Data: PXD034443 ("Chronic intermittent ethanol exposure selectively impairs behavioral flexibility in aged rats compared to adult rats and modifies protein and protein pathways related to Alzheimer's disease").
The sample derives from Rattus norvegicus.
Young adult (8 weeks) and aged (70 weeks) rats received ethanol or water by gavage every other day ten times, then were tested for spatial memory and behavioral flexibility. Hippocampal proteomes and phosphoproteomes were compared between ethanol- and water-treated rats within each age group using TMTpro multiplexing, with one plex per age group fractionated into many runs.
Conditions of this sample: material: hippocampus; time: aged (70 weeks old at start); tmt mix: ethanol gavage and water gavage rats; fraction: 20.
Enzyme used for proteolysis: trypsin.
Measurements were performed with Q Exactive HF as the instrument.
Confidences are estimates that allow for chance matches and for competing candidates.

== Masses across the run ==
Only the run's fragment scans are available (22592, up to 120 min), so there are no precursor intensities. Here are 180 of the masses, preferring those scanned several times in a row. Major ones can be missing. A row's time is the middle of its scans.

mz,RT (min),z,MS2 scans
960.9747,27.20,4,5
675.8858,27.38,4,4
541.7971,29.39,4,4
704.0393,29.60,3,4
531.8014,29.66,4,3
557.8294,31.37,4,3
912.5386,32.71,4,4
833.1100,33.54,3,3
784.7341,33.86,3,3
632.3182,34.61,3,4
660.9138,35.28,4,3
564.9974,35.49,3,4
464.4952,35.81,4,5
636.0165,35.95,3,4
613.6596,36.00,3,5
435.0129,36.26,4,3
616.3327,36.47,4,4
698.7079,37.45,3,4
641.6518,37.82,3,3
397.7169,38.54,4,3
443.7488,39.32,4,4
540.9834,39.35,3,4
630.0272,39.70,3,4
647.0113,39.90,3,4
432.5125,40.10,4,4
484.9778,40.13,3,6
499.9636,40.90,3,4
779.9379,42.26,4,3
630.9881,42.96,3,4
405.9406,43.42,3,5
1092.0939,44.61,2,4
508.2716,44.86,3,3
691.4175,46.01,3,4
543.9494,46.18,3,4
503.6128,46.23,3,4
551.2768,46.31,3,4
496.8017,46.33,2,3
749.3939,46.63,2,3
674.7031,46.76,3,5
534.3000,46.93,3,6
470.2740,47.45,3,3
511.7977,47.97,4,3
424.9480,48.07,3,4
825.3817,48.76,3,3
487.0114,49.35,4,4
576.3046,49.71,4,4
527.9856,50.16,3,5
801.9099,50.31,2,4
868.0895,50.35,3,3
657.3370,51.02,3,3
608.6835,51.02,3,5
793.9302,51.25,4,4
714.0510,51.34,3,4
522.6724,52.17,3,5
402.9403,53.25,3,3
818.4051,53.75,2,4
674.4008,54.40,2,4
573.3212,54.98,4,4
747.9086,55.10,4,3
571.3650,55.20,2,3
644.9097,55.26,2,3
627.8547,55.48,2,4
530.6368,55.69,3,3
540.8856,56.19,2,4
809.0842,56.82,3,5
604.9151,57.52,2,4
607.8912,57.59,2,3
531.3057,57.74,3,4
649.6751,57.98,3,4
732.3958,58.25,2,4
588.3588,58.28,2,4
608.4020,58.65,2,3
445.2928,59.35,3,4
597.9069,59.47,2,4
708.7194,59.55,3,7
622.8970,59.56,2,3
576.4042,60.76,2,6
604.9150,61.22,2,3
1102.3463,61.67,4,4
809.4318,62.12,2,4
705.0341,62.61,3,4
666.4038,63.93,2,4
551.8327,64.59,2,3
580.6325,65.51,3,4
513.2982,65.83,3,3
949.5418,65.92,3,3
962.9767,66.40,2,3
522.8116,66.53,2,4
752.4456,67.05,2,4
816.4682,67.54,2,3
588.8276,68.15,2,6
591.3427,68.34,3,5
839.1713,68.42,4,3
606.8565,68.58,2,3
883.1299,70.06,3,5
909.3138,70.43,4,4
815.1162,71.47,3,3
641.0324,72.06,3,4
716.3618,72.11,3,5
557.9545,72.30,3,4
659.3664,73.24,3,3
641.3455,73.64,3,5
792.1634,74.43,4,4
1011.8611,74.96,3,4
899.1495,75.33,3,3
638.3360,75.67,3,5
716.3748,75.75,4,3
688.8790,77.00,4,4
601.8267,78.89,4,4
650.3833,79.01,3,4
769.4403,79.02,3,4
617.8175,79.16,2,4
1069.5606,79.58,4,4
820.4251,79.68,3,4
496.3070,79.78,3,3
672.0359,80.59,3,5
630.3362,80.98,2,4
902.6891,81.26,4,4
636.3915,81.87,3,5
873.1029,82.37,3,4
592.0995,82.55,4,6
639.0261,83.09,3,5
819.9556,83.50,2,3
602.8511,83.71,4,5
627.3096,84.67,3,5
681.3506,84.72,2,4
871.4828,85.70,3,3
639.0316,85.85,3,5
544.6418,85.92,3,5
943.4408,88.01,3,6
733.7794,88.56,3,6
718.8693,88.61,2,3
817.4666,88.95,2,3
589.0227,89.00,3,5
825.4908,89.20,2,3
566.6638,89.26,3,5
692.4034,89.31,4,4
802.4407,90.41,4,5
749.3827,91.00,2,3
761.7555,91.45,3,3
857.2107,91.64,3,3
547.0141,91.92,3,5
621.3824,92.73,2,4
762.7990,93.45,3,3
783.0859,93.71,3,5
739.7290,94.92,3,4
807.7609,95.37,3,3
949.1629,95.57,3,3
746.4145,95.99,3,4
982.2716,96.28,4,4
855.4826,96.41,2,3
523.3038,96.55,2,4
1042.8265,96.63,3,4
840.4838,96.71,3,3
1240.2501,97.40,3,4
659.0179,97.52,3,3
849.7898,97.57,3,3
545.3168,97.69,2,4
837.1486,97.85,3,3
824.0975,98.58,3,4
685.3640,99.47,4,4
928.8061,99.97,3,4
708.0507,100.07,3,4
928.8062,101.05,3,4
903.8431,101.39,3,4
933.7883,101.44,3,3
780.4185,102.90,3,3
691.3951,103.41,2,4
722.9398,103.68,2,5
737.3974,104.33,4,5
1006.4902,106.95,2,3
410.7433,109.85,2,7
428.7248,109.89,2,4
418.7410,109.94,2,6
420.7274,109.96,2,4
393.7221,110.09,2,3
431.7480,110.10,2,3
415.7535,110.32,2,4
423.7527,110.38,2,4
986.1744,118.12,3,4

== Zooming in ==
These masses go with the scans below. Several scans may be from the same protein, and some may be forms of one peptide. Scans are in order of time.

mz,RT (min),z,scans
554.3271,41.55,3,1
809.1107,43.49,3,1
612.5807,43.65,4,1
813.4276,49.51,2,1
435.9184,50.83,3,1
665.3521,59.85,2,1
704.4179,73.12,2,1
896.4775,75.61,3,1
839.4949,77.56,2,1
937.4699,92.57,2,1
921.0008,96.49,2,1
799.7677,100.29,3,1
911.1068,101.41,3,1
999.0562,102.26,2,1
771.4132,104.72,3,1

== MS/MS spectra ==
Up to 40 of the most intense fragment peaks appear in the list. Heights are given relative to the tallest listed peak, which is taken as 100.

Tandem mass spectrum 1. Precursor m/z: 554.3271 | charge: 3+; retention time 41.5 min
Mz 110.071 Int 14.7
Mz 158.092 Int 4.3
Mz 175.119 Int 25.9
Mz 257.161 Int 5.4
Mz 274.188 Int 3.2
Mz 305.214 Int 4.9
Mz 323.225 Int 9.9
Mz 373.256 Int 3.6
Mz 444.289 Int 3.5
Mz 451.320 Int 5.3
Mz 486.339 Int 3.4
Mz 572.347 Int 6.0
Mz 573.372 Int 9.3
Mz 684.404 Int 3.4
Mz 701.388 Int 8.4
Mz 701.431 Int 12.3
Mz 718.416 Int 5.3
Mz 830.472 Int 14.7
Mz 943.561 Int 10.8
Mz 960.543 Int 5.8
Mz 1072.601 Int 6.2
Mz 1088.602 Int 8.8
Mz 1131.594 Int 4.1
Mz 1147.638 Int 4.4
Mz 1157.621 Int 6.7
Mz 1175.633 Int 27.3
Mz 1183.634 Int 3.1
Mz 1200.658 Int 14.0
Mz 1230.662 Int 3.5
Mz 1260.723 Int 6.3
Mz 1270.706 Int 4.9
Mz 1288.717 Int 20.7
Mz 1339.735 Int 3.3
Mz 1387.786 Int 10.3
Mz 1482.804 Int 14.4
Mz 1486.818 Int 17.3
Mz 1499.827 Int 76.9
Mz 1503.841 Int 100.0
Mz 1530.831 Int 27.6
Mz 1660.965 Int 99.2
Candidate: (tmtpro)-RQELEQSLVVR
Confidence: 0.99
From: SWI/SNF related, matrix associated, actin dependent regulator of chromatin, subfamily d, member 3 (Smarcd3, A0A8I5ZQQ2)
Fragment matches: 175.12 [y1+ +R], 274.19 [y2+ +V], 373.26 [y3+ +V], 486.34 [y4+ +L], 573.37 [y5+ +S], 701.43 [y6+ +Q], 830.47 [y7+ +E], 943.56 [y8+ +L], 1072.60 [y9+ +E], 1200.66 [y10+ +Q], 718.42 [b3+ +(tmtpro)-RQE], 960.54 [b5+ +LE], 1088.60 [b6+ +Q], 1175.63 [b7+ +S], 1288.72 [b8+ +L], 1387.79 [b9+ +V], 158.09 [y1-NH3+], 257.16 [y2-NH3+], 684.40 [y6-NH3+], 1183.63 [y10-NH3+], 572.35 [b2-NH3+], 701.39 [b3-NH3+], 1157.62 [b7-H2O+], 1270.71 [b8-H2O+], 1147.64 [a7+], 1260.72 [a8+], 1660.97 [parent+], 305.21 [whole tag]

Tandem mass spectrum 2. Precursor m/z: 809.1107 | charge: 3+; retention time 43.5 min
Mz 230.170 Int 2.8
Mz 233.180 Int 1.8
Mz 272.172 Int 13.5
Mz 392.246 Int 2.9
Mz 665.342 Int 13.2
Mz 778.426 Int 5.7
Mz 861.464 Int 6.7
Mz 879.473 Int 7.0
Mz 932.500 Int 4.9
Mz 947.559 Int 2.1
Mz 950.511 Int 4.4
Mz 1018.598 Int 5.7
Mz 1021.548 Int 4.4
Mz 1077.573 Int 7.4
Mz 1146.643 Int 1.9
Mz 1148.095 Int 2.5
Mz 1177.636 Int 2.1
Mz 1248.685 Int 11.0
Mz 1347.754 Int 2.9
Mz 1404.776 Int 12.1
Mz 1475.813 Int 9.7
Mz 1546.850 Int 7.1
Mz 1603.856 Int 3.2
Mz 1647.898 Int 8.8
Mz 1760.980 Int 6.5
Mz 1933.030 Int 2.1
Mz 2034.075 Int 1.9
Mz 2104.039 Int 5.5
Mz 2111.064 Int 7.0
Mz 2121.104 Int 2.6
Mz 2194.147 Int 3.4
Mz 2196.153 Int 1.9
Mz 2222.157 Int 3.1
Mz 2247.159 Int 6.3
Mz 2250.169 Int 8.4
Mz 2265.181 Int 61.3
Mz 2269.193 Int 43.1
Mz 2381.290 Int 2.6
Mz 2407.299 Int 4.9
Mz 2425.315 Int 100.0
Candidate: (tmtpro)-STGDITAAGVTEANK(tmtpro)EPR
Confidence: 0.99
From: Tight junction protein 2 (Tjp2, A0ABK0LFN1)
Fragment matches: 272.17 [y2+ +PR], 947.56 [y5+ +NK(tmtpro)E], 1018.60 [y6+ +A], 1248.69 [y8+ +TE], 1347.75 [y9+ +V], 1404.78 [y10+ +G], 1475.81 [y11+ +A], 1546.85 [y12+ +A], 1647.90 [y13+ +T], 1760.98 [y14+ +I], 1933.03 [y16+ +GD], 2034.08 [y17+ +T], 392.25 [b1+ +(tmtpro)-S], 665.34 [b4+ +TGD], 778.43 [b5+ +I], 879.47 [b6+ +T], 950.51 [b7+ +A], 1021.55 [b8+ +A], 1177.64 [b10+ +GV], 1077.57 [b16++], 861.46 [b6-H2O+], 932.50 [b7-H2O+], 2425.32 [parent+]

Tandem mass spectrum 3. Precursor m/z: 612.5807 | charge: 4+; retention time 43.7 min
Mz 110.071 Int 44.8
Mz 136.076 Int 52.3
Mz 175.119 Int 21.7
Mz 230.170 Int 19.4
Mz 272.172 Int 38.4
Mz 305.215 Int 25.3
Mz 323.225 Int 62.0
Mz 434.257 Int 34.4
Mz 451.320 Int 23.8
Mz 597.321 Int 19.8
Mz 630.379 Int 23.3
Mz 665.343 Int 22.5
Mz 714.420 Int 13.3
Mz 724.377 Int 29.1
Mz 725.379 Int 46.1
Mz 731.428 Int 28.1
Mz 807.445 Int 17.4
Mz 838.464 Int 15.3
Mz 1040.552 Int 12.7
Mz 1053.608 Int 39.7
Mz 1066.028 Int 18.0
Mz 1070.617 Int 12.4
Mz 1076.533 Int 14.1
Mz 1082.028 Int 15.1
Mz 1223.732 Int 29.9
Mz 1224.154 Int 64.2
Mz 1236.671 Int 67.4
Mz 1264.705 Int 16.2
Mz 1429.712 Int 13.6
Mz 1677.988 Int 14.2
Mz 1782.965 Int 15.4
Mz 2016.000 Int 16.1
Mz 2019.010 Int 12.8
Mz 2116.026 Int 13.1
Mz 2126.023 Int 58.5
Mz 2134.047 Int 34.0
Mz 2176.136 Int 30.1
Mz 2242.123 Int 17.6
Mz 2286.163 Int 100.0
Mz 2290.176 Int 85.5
Candidate: (tmtpro)-STGDITAAGVTEANK(tmtpro)EPR with a sodium ion in place of a proton (+21.982 Da); the site is not settled
Confidence: 0.30
Runners-up: another sequence or form 0.70
From: Tight junction protein 2 (Tjp2, A0ABK0LFN1), if the peptide is right
Fragment matches: 175.12 [y1+ +R], 272.17 [y2+ +P], 1782.97 [y14+], 665.34 [b4+], 1429.71 [b12+], 2176.14 [b16+], 1224.15 [parent++], 305.22 [whole tag]

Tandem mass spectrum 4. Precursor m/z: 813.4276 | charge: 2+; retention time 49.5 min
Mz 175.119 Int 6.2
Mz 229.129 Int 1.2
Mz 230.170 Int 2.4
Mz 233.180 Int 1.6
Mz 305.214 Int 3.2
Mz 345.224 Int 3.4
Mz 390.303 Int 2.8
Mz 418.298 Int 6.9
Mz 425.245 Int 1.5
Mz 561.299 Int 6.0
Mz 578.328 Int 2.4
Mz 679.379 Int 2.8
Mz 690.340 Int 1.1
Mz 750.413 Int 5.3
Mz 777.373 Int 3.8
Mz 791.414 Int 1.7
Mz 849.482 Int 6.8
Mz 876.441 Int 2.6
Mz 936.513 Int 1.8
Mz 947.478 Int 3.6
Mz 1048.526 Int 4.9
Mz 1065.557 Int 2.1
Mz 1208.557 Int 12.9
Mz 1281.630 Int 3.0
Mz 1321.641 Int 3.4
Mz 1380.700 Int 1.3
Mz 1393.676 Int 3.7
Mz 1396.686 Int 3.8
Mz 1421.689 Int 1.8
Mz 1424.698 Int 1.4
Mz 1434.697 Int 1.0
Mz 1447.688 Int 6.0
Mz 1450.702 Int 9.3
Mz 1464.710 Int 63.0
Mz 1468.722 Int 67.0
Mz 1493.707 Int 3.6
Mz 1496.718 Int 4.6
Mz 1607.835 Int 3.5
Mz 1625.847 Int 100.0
Candidate: (tmtpro)-LC(cam)TAVSESEVAR
Confidence: 0.99
From: Mitochondrial-processing peptidase subunit beta (Pmpcb, Q03346)
Fragment matches: 175.12 [y1+ +R], 345.22 [y3+ +VA], 561.30 [y5+ +SE], 690.34 [y6+ +E], 777.37 [y7+ +S], 876.44 [y8+ +V], 947.48 [y9+ +A], 1048.53 [y10+ +T], 1208.56 [y11+ +C(cam)], 418.30 [b1+ +(tmtpro)-L], 578.33 [b2+ +C(cam)], 679.38 [b3+ +T], 750.41 [b4+ +A], 849.48 [b5+ +V], 936.51 [b6+ +S], 1065.56 [b7+ +E], 1281.63 [b9+ +SE], 1380.70 [b10+ +V], 229.13 [y2-NH3+], 390.30 [a1+], 1625.85 [parent+], 305.21 [whole tag]

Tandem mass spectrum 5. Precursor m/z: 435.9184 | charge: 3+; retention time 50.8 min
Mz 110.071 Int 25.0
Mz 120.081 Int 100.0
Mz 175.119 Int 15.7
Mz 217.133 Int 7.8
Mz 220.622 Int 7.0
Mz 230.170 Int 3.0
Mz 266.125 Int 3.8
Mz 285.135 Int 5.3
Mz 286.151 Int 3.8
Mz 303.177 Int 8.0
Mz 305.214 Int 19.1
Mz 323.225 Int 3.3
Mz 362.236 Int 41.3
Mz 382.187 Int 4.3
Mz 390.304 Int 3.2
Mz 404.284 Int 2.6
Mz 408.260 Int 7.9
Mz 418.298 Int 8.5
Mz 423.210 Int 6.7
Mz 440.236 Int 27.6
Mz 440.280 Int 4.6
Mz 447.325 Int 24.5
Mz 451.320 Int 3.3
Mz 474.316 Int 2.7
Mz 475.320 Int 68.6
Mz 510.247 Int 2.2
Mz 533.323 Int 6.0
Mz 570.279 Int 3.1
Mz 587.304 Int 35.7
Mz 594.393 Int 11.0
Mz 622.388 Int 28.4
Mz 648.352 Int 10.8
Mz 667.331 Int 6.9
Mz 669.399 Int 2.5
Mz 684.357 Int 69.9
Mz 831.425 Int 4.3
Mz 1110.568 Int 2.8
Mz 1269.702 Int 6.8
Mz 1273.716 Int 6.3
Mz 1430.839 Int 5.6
Candidate: (tmtpro)-GLFPFHQR
Confidence: 0.99
From: Histidine-rich glycoprotein (Hrg, Q99PS8)
Fragment matches: 175.12 [y1+ +R], 303.18 [y2+ +Q], 440.24 [y3+ +H], 220.62 [y3++], 587.30 [y4+ +F], 684.36 [y5+ +P], 831.43 [y6+ +F], 362.24 [b1+ +(tmtpro)-G], 475.32 [b2+ +L], 622.39 [b3+ +F], 286.15 [y2-NH3+], 423.21 [y3-NH3+], 570.28 [y4-NH3+], 667.33 [y5-NH3+], 447.33 [a2+], 594.39 [a3+], 266.13 [int. HQ], 285.14 [int. FH], 382.19 [int. PFH], 510.25 [int. PFHQ], 110.07 [imm. H], 120.08 [imm. F], 305.21 [whole tag]

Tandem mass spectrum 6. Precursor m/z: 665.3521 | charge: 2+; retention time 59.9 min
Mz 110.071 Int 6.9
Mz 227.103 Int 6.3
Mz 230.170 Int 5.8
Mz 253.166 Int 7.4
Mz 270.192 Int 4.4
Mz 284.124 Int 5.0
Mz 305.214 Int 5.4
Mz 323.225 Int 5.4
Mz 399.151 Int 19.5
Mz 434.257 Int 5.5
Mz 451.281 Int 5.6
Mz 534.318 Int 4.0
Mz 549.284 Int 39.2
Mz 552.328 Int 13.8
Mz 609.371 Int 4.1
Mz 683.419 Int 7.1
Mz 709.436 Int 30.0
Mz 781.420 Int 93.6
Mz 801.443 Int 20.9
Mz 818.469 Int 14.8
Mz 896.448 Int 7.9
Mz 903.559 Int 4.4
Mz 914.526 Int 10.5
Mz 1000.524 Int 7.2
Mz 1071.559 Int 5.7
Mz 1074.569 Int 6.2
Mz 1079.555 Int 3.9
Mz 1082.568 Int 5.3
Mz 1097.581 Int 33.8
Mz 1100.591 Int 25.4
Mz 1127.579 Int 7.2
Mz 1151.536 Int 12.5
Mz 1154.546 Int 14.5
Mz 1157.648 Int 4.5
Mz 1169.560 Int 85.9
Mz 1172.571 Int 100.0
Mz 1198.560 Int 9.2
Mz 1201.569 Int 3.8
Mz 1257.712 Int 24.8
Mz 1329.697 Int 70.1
Candidate: (tmtpro)-EVRET(ph)RR
Confidence: 0.20
Runners-up: (tmtpro)-EDLT(ph)RRR 0.10; another sequence or form 0.70
The evidence is split between these peptides.
Fragment matches for the first candidate: 896.45 [y6+], 434.26 [b1+ +(tmtpro)-E], 818.47 [b4+ +VRE], 801.44 [b4-NH3+], 1329.70 [parent+], 305.21 [whole tag]

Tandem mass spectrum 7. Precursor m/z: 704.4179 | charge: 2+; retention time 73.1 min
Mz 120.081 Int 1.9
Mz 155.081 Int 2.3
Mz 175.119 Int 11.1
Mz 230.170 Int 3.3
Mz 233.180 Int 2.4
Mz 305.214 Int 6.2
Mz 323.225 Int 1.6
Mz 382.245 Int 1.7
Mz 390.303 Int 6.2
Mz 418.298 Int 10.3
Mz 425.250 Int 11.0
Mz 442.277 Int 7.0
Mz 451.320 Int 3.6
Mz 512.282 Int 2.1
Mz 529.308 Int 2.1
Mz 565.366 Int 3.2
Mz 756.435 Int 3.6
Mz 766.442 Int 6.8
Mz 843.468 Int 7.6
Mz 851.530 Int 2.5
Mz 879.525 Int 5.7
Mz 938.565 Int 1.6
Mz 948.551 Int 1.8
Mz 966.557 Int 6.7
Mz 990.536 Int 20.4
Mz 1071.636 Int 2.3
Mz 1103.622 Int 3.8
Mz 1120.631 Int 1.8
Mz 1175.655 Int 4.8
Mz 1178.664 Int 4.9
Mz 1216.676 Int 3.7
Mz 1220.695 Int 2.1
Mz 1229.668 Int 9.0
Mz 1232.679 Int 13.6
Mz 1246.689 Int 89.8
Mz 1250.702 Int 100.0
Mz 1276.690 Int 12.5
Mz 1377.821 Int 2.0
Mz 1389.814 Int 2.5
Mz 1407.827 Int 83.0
Candidate: (tmtpro)-IFSGGLSPGLR
Confidence: 0.99
From: TBC1 domain family member 17 (Tbc1d17, A6JAS9)
Fragment matches: 175.12 [y1+ +R], 442.28 [y4+ +PGL], 529.31 [y5+ +S], 756.44 [y8+ +GGL], 843.47 [y9+ +S], 990.54 [y10+ +F], 418.30 [b1+ +(tmtpro)-I], 565.37 [b2+ +F], 766.44 [b5+ +SGG], 879.53 [b6+ +L], 966.56 [b7+ +S], 1120.63 [b9+ +PG], 425.25 [y4-NH3+], 512.28 [y5-NH3+], 948.55 [b7-H2O+], 390.30 [a1+], 851.53 [a6+], 938.57 [a7+], 1407.83 [parent+], 120.08 [imm. F], 305.21 [whole tag]

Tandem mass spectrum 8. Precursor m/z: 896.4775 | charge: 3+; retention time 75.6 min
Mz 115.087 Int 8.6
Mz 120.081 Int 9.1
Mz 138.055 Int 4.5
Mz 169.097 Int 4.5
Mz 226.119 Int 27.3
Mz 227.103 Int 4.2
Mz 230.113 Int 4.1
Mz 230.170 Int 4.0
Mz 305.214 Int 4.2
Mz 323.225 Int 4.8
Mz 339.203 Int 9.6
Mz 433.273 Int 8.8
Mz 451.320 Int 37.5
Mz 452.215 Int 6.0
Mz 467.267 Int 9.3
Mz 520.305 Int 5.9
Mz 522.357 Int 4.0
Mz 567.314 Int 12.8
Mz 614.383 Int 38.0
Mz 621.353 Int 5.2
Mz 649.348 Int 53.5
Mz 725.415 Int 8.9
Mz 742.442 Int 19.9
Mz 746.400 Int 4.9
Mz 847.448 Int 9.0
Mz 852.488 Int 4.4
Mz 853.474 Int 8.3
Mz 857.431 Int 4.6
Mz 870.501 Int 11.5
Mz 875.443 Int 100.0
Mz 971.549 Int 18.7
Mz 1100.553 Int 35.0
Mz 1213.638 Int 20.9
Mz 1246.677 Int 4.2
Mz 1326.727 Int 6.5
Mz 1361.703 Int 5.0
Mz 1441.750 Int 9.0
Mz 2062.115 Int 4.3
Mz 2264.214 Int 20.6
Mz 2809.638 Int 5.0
Candidate: (tmtpro)-QSEPEPQILDFQTQQYK(tmtpro)
Confidence: 0.99
From: Peroxisomal acyl-coenzyme A oxidase 1 (Acox1, P07872)
Fragment matches: 451.32 [y1+ +K(tmtpro)], 614.38 [y2+ +Y], 742.44 [y3+ +Q], 870.50 [y4+ +Q], 971.55 [y5+ +T], 1246.68 [y7+ +FQ], 1361.70 [y8+ +D], 433.27 [b1+ +(tmtpro)-Q], 520.31 [b2+ +S], 649.35 [b3+ +E], 746.40 [b4+ +P], 875.44 [b5+ +E], 1100.55 [b7+ +PQ], 1213.64 [b8+ +I], 1326.73 [b9+ +L], 1441.75 [b10+ +D], 725.42 [y3-NH3+], 852.49 [y4-H2O+], 853.47 [y4-NH3+], 857.43 [b5-H2O+], 621.35 [a3+], 847.45 [a5+], 226.12 [int. PQ], 227.10 [int. EP], 230.11 [int. QT], 339.20 [int. PQI], 452.22 [int. PEPQ], 567.31 [int. PQILD], 120.08 [imm. F], 305.21 [whole tag]

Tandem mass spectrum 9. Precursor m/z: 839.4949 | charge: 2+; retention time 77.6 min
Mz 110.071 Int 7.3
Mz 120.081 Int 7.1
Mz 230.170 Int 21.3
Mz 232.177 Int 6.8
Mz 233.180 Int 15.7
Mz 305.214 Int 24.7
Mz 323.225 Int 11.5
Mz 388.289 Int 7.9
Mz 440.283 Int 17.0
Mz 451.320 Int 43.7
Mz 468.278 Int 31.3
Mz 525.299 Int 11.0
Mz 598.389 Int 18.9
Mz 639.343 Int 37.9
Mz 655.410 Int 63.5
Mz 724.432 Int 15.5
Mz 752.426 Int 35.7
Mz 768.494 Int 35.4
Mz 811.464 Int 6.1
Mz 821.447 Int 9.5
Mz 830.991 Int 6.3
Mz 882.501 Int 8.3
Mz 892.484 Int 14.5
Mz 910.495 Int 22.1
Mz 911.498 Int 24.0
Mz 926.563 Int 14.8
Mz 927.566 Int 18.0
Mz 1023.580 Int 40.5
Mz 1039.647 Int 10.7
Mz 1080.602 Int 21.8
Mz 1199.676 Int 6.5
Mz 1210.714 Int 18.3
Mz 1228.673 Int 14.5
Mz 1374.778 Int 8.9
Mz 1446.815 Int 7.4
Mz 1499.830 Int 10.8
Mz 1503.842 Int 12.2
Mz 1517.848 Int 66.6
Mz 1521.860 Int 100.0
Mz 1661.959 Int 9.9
Candidate: (tmtpro)-YGNLSALGFK(tmtpro)
Confidence: 0.99
From: Long-chain-fatty-acid--CoA ligase ACSBG1 (Acsbg1, Q924N5)
Fragment matches: 451.32 [y1+ +K(tmtpro)], 598.39 [y2+ +F], 655.41 [y3+ +G], 768.49 [y4+ +L], 926.56 [y6+ +SA], 1039.65 [y7+ +L], 1210.71 [y9+ +GN], 468.28 [b1+ +(tmtpro)-Y], 525.30 [b2+ +G], 639.34 [b3+ +N], 752.43 [b4+ +L], 910.50 [b6+ +SA], 1023.58 [b7+ +L], 1080.60 [b8+ +G], 821.45 [b5-H2O+], 892.48 [b6-H2O+], 440.28 [a1+], 724.43 [a4+], 882.50 [a6+], 120.08 [imm. F], 305.21 [whole tag], 911.50 [b6+ iso1]

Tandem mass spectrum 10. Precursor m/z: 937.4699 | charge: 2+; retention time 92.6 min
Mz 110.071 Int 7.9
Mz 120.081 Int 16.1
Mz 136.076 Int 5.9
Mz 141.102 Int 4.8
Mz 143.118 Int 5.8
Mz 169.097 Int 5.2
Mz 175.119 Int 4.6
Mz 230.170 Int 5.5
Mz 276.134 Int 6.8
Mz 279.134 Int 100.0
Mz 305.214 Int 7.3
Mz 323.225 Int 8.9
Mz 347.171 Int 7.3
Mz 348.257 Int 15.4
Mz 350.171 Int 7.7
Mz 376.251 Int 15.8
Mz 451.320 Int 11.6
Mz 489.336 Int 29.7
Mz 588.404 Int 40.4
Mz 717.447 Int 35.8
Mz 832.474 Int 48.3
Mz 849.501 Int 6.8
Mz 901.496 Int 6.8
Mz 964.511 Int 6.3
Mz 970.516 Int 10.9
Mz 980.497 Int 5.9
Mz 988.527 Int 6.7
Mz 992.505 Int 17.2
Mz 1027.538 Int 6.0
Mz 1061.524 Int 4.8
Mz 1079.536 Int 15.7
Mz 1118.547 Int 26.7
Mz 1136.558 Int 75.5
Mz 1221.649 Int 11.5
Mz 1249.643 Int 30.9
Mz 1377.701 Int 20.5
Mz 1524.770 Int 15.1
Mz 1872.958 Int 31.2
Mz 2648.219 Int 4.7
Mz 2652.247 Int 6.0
Candidate: (tmtpro)-AIVEDC(cam)SGIQFAPY
Confidence: 0.99
From: Tubulin-specific chaperone C (Tbcc, M0R7S2)
Fragment matches: 279.13 [y2+ +PY], 350.17 [y3+ +A], 376.25 [b1+ +(tmtpro)-A], 489.34 [b2+ +I], 588.40 [b3+ +V], 717.45 [b4+ +E], 832.47 [b5+ +D], 992.51 [b6+ +C(cam)], 1079.54 [b7+ +S], 1136.56 [b8+ +G], 1249.64 [b9+ +I], 1377.70 [b10+ +Q], 1524.77 [b11+ +F], 1061.52 [b7-H2O+], 1118.55 [b8-H2O+], 348.26 [a1+], 964.51 [a6+], 1221.65 [a9+], 141.10 [int. AP-CO], 169.10 [int. AP], 276.13 [int. QF], 347.17 [int. QFA], 120.08 [imm. F], 136.08 [imm. Y], 305.21 [whole tag]

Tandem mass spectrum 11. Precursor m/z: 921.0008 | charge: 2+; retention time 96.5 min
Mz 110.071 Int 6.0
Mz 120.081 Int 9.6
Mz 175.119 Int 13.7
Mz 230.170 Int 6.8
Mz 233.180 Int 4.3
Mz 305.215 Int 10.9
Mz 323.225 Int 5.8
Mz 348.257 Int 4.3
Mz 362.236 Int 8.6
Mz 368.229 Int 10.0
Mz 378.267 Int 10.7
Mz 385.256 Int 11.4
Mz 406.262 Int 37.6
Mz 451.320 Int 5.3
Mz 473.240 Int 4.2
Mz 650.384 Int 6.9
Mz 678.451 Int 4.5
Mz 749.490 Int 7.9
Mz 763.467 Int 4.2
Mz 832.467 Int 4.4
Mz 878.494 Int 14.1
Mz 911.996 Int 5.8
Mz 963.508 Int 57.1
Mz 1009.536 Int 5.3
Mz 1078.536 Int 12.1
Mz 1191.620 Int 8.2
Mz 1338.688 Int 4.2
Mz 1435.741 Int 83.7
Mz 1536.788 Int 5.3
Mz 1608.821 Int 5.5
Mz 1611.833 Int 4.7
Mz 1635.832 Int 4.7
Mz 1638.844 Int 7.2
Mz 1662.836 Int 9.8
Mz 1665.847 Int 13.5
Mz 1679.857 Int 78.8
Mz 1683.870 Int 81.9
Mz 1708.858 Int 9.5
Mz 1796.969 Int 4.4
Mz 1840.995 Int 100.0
Candidate: (tmtpro)-TPFIDMFNSVPLR
Confidence: 0.99
From: Non-lysosomal glucosylceramidase (Gba2, Q5M868)
Fragment matches: 175.12 [y1+ +R], 385.26 [y3+ +PL], 832.47 [y7+], 963.51 [y8+ +M], 1078.54 [y9+ +D], 1191.62 [y10+ +I], 1338.69 [y11+ +F], 1435.74 [y12+ +P], 406.26 [b1+ +(tmtpro)-T], 650.38 [b3+ +PF], 763.47 [b4+ +I], 878.49 [b5+ +D], 1009.54 [b6+ +M], 368.23 [y3-NH3+], 378.27 [a1+], 912.00 [parent-H2O++], 1841.00 [parent+], 473.24 [int. PFID], 120.08 [imm. F], 305.22 [whole tag]

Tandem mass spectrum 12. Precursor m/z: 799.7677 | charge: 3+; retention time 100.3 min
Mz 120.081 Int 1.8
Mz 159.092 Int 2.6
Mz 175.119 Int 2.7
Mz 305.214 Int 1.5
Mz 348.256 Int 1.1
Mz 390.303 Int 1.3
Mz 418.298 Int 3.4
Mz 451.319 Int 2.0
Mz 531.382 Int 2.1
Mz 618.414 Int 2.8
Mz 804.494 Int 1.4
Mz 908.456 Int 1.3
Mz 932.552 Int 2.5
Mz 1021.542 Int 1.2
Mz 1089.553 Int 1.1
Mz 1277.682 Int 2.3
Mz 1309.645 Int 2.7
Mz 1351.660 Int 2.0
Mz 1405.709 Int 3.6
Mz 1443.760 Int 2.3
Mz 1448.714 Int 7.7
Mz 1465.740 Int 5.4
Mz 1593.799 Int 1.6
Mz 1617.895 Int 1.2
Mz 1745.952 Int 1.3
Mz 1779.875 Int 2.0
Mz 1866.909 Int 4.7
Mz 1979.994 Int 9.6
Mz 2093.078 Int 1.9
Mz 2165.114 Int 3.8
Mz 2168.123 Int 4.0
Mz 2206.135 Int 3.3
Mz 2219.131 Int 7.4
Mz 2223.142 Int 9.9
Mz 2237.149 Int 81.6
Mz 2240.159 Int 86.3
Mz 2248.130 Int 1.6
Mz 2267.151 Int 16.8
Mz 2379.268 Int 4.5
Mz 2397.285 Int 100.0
Candidate: (tmtpro)-IISWQPPEVIQQYLSGGR and a sodium ion in place of a proton (+21.982 Da), position not fixed by the fragments
Confidence: 0.90
From: SEC14-like protein 2 (Sec14l2, Q99MS0)
Fragment matches: 175.12 [y1+ +R], 908.46 [y8+], 1021.54 [y9+ +I], 1465.74 [y13+], 1593.80 [y14+ +Q], 1779.88 [y15+ +W], 1866.91 [y16+ +S], 1979.99 [y17+ +I], 418.30 [b1+ +(tmtpro)-I], 531.38 [b2+ +I], 618.41 [b3+ +S], 804.49 [b4+ +W], 932.55 [b5+ +Q], 1277.68 [b8+ +PPE(na)], 1617.90 [b11+ +VIQ], 1745.95 [b12+ +Q], 1351.66 [y12-NH3+], 1448.71 [y13-NH3+], 2206.14 [b17-NH3+], 390.30 [a1+], 2397.29 [parent+], 159.09 [imm. W], 305.21 [whole tag]

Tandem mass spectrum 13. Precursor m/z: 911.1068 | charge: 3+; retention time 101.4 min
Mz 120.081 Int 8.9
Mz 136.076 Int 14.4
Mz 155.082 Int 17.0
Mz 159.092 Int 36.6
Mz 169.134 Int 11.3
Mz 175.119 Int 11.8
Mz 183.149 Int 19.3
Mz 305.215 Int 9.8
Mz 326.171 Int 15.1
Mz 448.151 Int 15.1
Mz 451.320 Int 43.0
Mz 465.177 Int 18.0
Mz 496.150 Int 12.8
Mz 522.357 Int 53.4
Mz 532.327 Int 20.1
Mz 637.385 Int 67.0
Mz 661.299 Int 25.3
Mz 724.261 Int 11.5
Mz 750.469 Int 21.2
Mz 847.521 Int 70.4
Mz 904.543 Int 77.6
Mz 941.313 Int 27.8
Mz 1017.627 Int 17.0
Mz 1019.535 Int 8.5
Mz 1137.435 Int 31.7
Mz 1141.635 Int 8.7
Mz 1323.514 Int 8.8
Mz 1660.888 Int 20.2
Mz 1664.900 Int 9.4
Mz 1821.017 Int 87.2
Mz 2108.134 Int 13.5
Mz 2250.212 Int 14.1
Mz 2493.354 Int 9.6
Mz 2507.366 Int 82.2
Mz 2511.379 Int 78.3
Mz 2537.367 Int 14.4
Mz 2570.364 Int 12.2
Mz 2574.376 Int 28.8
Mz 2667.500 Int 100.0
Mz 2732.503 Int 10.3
Candidate: C(cam)GYDLDGC(cam)PVWYDIIGPLDAK(tmtpro)
Confidence: 0.99
From: SEC14-like protein 2 (Sec14l2, Q99MS0)
Fragment matches: 451.32 [y1+ +K(tmtpro)], 522.36 [y2+ +A], 637.39 [y3+ +D], 750.47 [y4+ +L], 847.52 [y5+ +P], 904.54 [y6+ +G], 1017.63 [y7+ +I], 496.15 [b4+], 724.26 [b6+ +LD], 941.31 [b8+ +GC(cam)], 1137.44 [b10+ +PV], 1323.51 [b11+ +W], 155.08 [int. GP], 326.17 [int. PLD], 465.18 [int. WYD], 661.30 [int. PVWYD], 136.08 [imm. Y], 159.09 [imm. W], 305.22 [whole tag]

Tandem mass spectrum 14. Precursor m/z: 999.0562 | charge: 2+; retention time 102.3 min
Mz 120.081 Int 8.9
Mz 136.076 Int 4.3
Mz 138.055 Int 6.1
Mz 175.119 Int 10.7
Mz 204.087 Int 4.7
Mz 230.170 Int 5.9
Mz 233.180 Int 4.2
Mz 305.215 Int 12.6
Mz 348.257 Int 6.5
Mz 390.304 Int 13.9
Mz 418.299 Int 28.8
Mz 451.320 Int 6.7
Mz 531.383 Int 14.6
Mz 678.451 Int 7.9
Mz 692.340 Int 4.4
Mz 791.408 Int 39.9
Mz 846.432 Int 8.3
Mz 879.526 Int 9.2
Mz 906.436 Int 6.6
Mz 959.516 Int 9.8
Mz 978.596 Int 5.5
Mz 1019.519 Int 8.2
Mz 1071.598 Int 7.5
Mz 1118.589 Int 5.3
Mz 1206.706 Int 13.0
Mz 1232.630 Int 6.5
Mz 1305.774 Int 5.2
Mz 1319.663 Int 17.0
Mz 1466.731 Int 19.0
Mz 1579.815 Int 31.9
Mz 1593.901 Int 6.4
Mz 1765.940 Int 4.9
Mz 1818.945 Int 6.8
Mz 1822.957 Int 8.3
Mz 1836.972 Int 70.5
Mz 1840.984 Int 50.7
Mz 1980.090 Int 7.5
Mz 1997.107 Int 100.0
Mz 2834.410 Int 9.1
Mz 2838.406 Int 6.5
Candidate: (tmtpro)-ILFSNVLDVMAVSER
Confidence: 0.99
From: Ephexin-1 (Ngef, Q5BKC9)
Fragment matches: 175.12 [y1+ +R], 692.34 [y6+], 791.41 [y7+ +V], 906.44 [y8+ +D], 1019.52 [y9+ +L], 1118.59 [y10+ +V], 1232.63 [y11+ +N], 1319.66 [y12+ +S], 1466.73 [y13+ +F], 1579.82 [y14+ +L], 418.30 [b1+ +(tmtpro)-I], 531.38 [b2+ +L], 678.45 [b3+ +F], 879.53 [b5+ +SN], 978.60 [b6+ +V], 1206.71 [b8+ +LD], 1305.77 [b9+ +V], 390.30 [a1+], 1997.11 [parent+], 120.08 [imm. F], 305.22 [whole tag]

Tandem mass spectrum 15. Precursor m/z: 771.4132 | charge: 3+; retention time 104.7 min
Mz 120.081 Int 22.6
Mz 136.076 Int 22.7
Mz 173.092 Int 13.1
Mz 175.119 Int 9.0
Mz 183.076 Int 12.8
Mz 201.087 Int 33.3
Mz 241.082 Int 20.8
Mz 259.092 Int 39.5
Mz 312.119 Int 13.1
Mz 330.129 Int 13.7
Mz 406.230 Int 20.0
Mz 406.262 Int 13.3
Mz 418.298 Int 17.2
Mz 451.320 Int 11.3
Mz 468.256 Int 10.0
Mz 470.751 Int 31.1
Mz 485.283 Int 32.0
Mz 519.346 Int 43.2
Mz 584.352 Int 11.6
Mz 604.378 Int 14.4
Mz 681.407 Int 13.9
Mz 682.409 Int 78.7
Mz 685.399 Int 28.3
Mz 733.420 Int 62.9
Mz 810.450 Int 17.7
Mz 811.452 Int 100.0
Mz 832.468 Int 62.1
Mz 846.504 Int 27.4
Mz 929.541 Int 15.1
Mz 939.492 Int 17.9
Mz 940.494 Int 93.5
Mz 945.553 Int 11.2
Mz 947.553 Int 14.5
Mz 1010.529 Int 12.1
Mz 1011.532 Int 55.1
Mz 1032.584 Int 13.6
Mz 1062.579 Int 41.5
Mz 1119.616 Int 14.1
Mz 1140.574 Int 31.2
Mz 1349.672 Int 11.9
Candidate: (tmtpro)-LWELTDMSSIFTVPNVR
Confidence: 0.99
From: Cyclin-dependent kinase 14 (Cdk14, A0A8I6A7V5)
Fragment matches: 175.12 [y1+ +R], 485.28 [y4+ +PNV], 584.35 [y5+ +V], 685.40 [y6+ +T], 832.47 [y7+ +F], 945.55 [y8+ +I], 1032.58 [y9+ +S], 1119.62 [y10+ +S], 418.30 [b1+ +(tmtpro)-L], 604.38 [b2+ +W], 733.42 [b3+ +E], 846.50 [b4+ +L], 947.55 [b5+ +T], 1062.58 [b6+ +D], 468.26 [y4-NH3+], 929.54 [b5-H2O+], 1349.67 [b9-H2O+], 120.08 [imm. F]

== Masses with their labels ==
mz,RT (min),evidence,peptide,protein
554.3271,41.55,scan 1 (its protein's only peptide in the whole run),(tmtpro)-RQELEQSLVVR,Smarcd3 (rests on one peptide)
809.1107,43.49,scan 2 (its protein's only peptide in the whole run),(tmtpro)-STGDITAAGVTEANK(tmtpro)EPR,Tjp2 (rests on one peptide)
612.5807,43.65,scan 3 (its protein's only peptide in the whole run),(tmtpro)-STGDITAAGVTEANK(tmtpro)EPR with a sodium ion in place of a proton (+21.982 Da); the site is not settled (only a guess),"Tjp2, if the peptide is right (rests on one peptide)"
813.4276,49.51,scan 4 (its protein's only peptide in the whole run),(tmtpro)-LC(cam)TAVSESEVAR,Pmpcb (rests on one peptide)
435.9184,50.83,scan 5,(tmtpro)-GLFPFHQR,Hrg
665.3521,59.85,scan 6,(tmtpro)-EVRET(ph)RR (only a guess),-
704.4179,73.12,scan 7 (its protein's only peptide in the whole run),(tmtpro)-IFSGGLSPGLR,Tbc1d17 (rests on one peptide)
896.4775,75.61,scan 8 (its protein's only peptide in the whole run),(tmtpro)-QSEPEPQILDFQTQQYK(tmtpro),Acox1 (rests on one peptide)
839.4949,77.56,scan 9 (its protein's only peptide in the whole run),(tmtpro)-YGNLSALGFK(tmtpro),Acsbg1 (rests on one peptide)
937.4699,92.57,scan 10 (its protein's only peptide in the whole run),(tmtpro)-AIVEDC(cam)SGIQFAPY,Tbcc (rests on one peptide)
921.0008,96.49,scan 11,(tmtpro)-TPFIDMFNSVPLR,Gba2
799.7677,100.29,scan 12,(tmtpro)-IISWQPPEVIQQYLSGGR with a sodium ion in place of a proton (+21.982 Da) (unlocalised),Sec14l2
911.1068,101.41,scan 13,C(cam)GYDLDGC(cam)PVWYDIIGPLDAK(tmtpro),Sec14l2
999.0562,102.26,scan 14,(tmtpro)-ILFSNVLDVMAVSER,Ngef
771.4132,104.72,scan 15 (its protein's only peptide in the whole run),(tmtpro)-LWELTDMSSIFTVPNVR,Cdk14 (rests on one peptide)

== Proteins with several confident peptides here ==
- Scans 12 and 13: 2 peptides of SEC14-like protein 2 (Sec14l2, Q99MS0). These scans cover residues 71-109 of its 403 residues.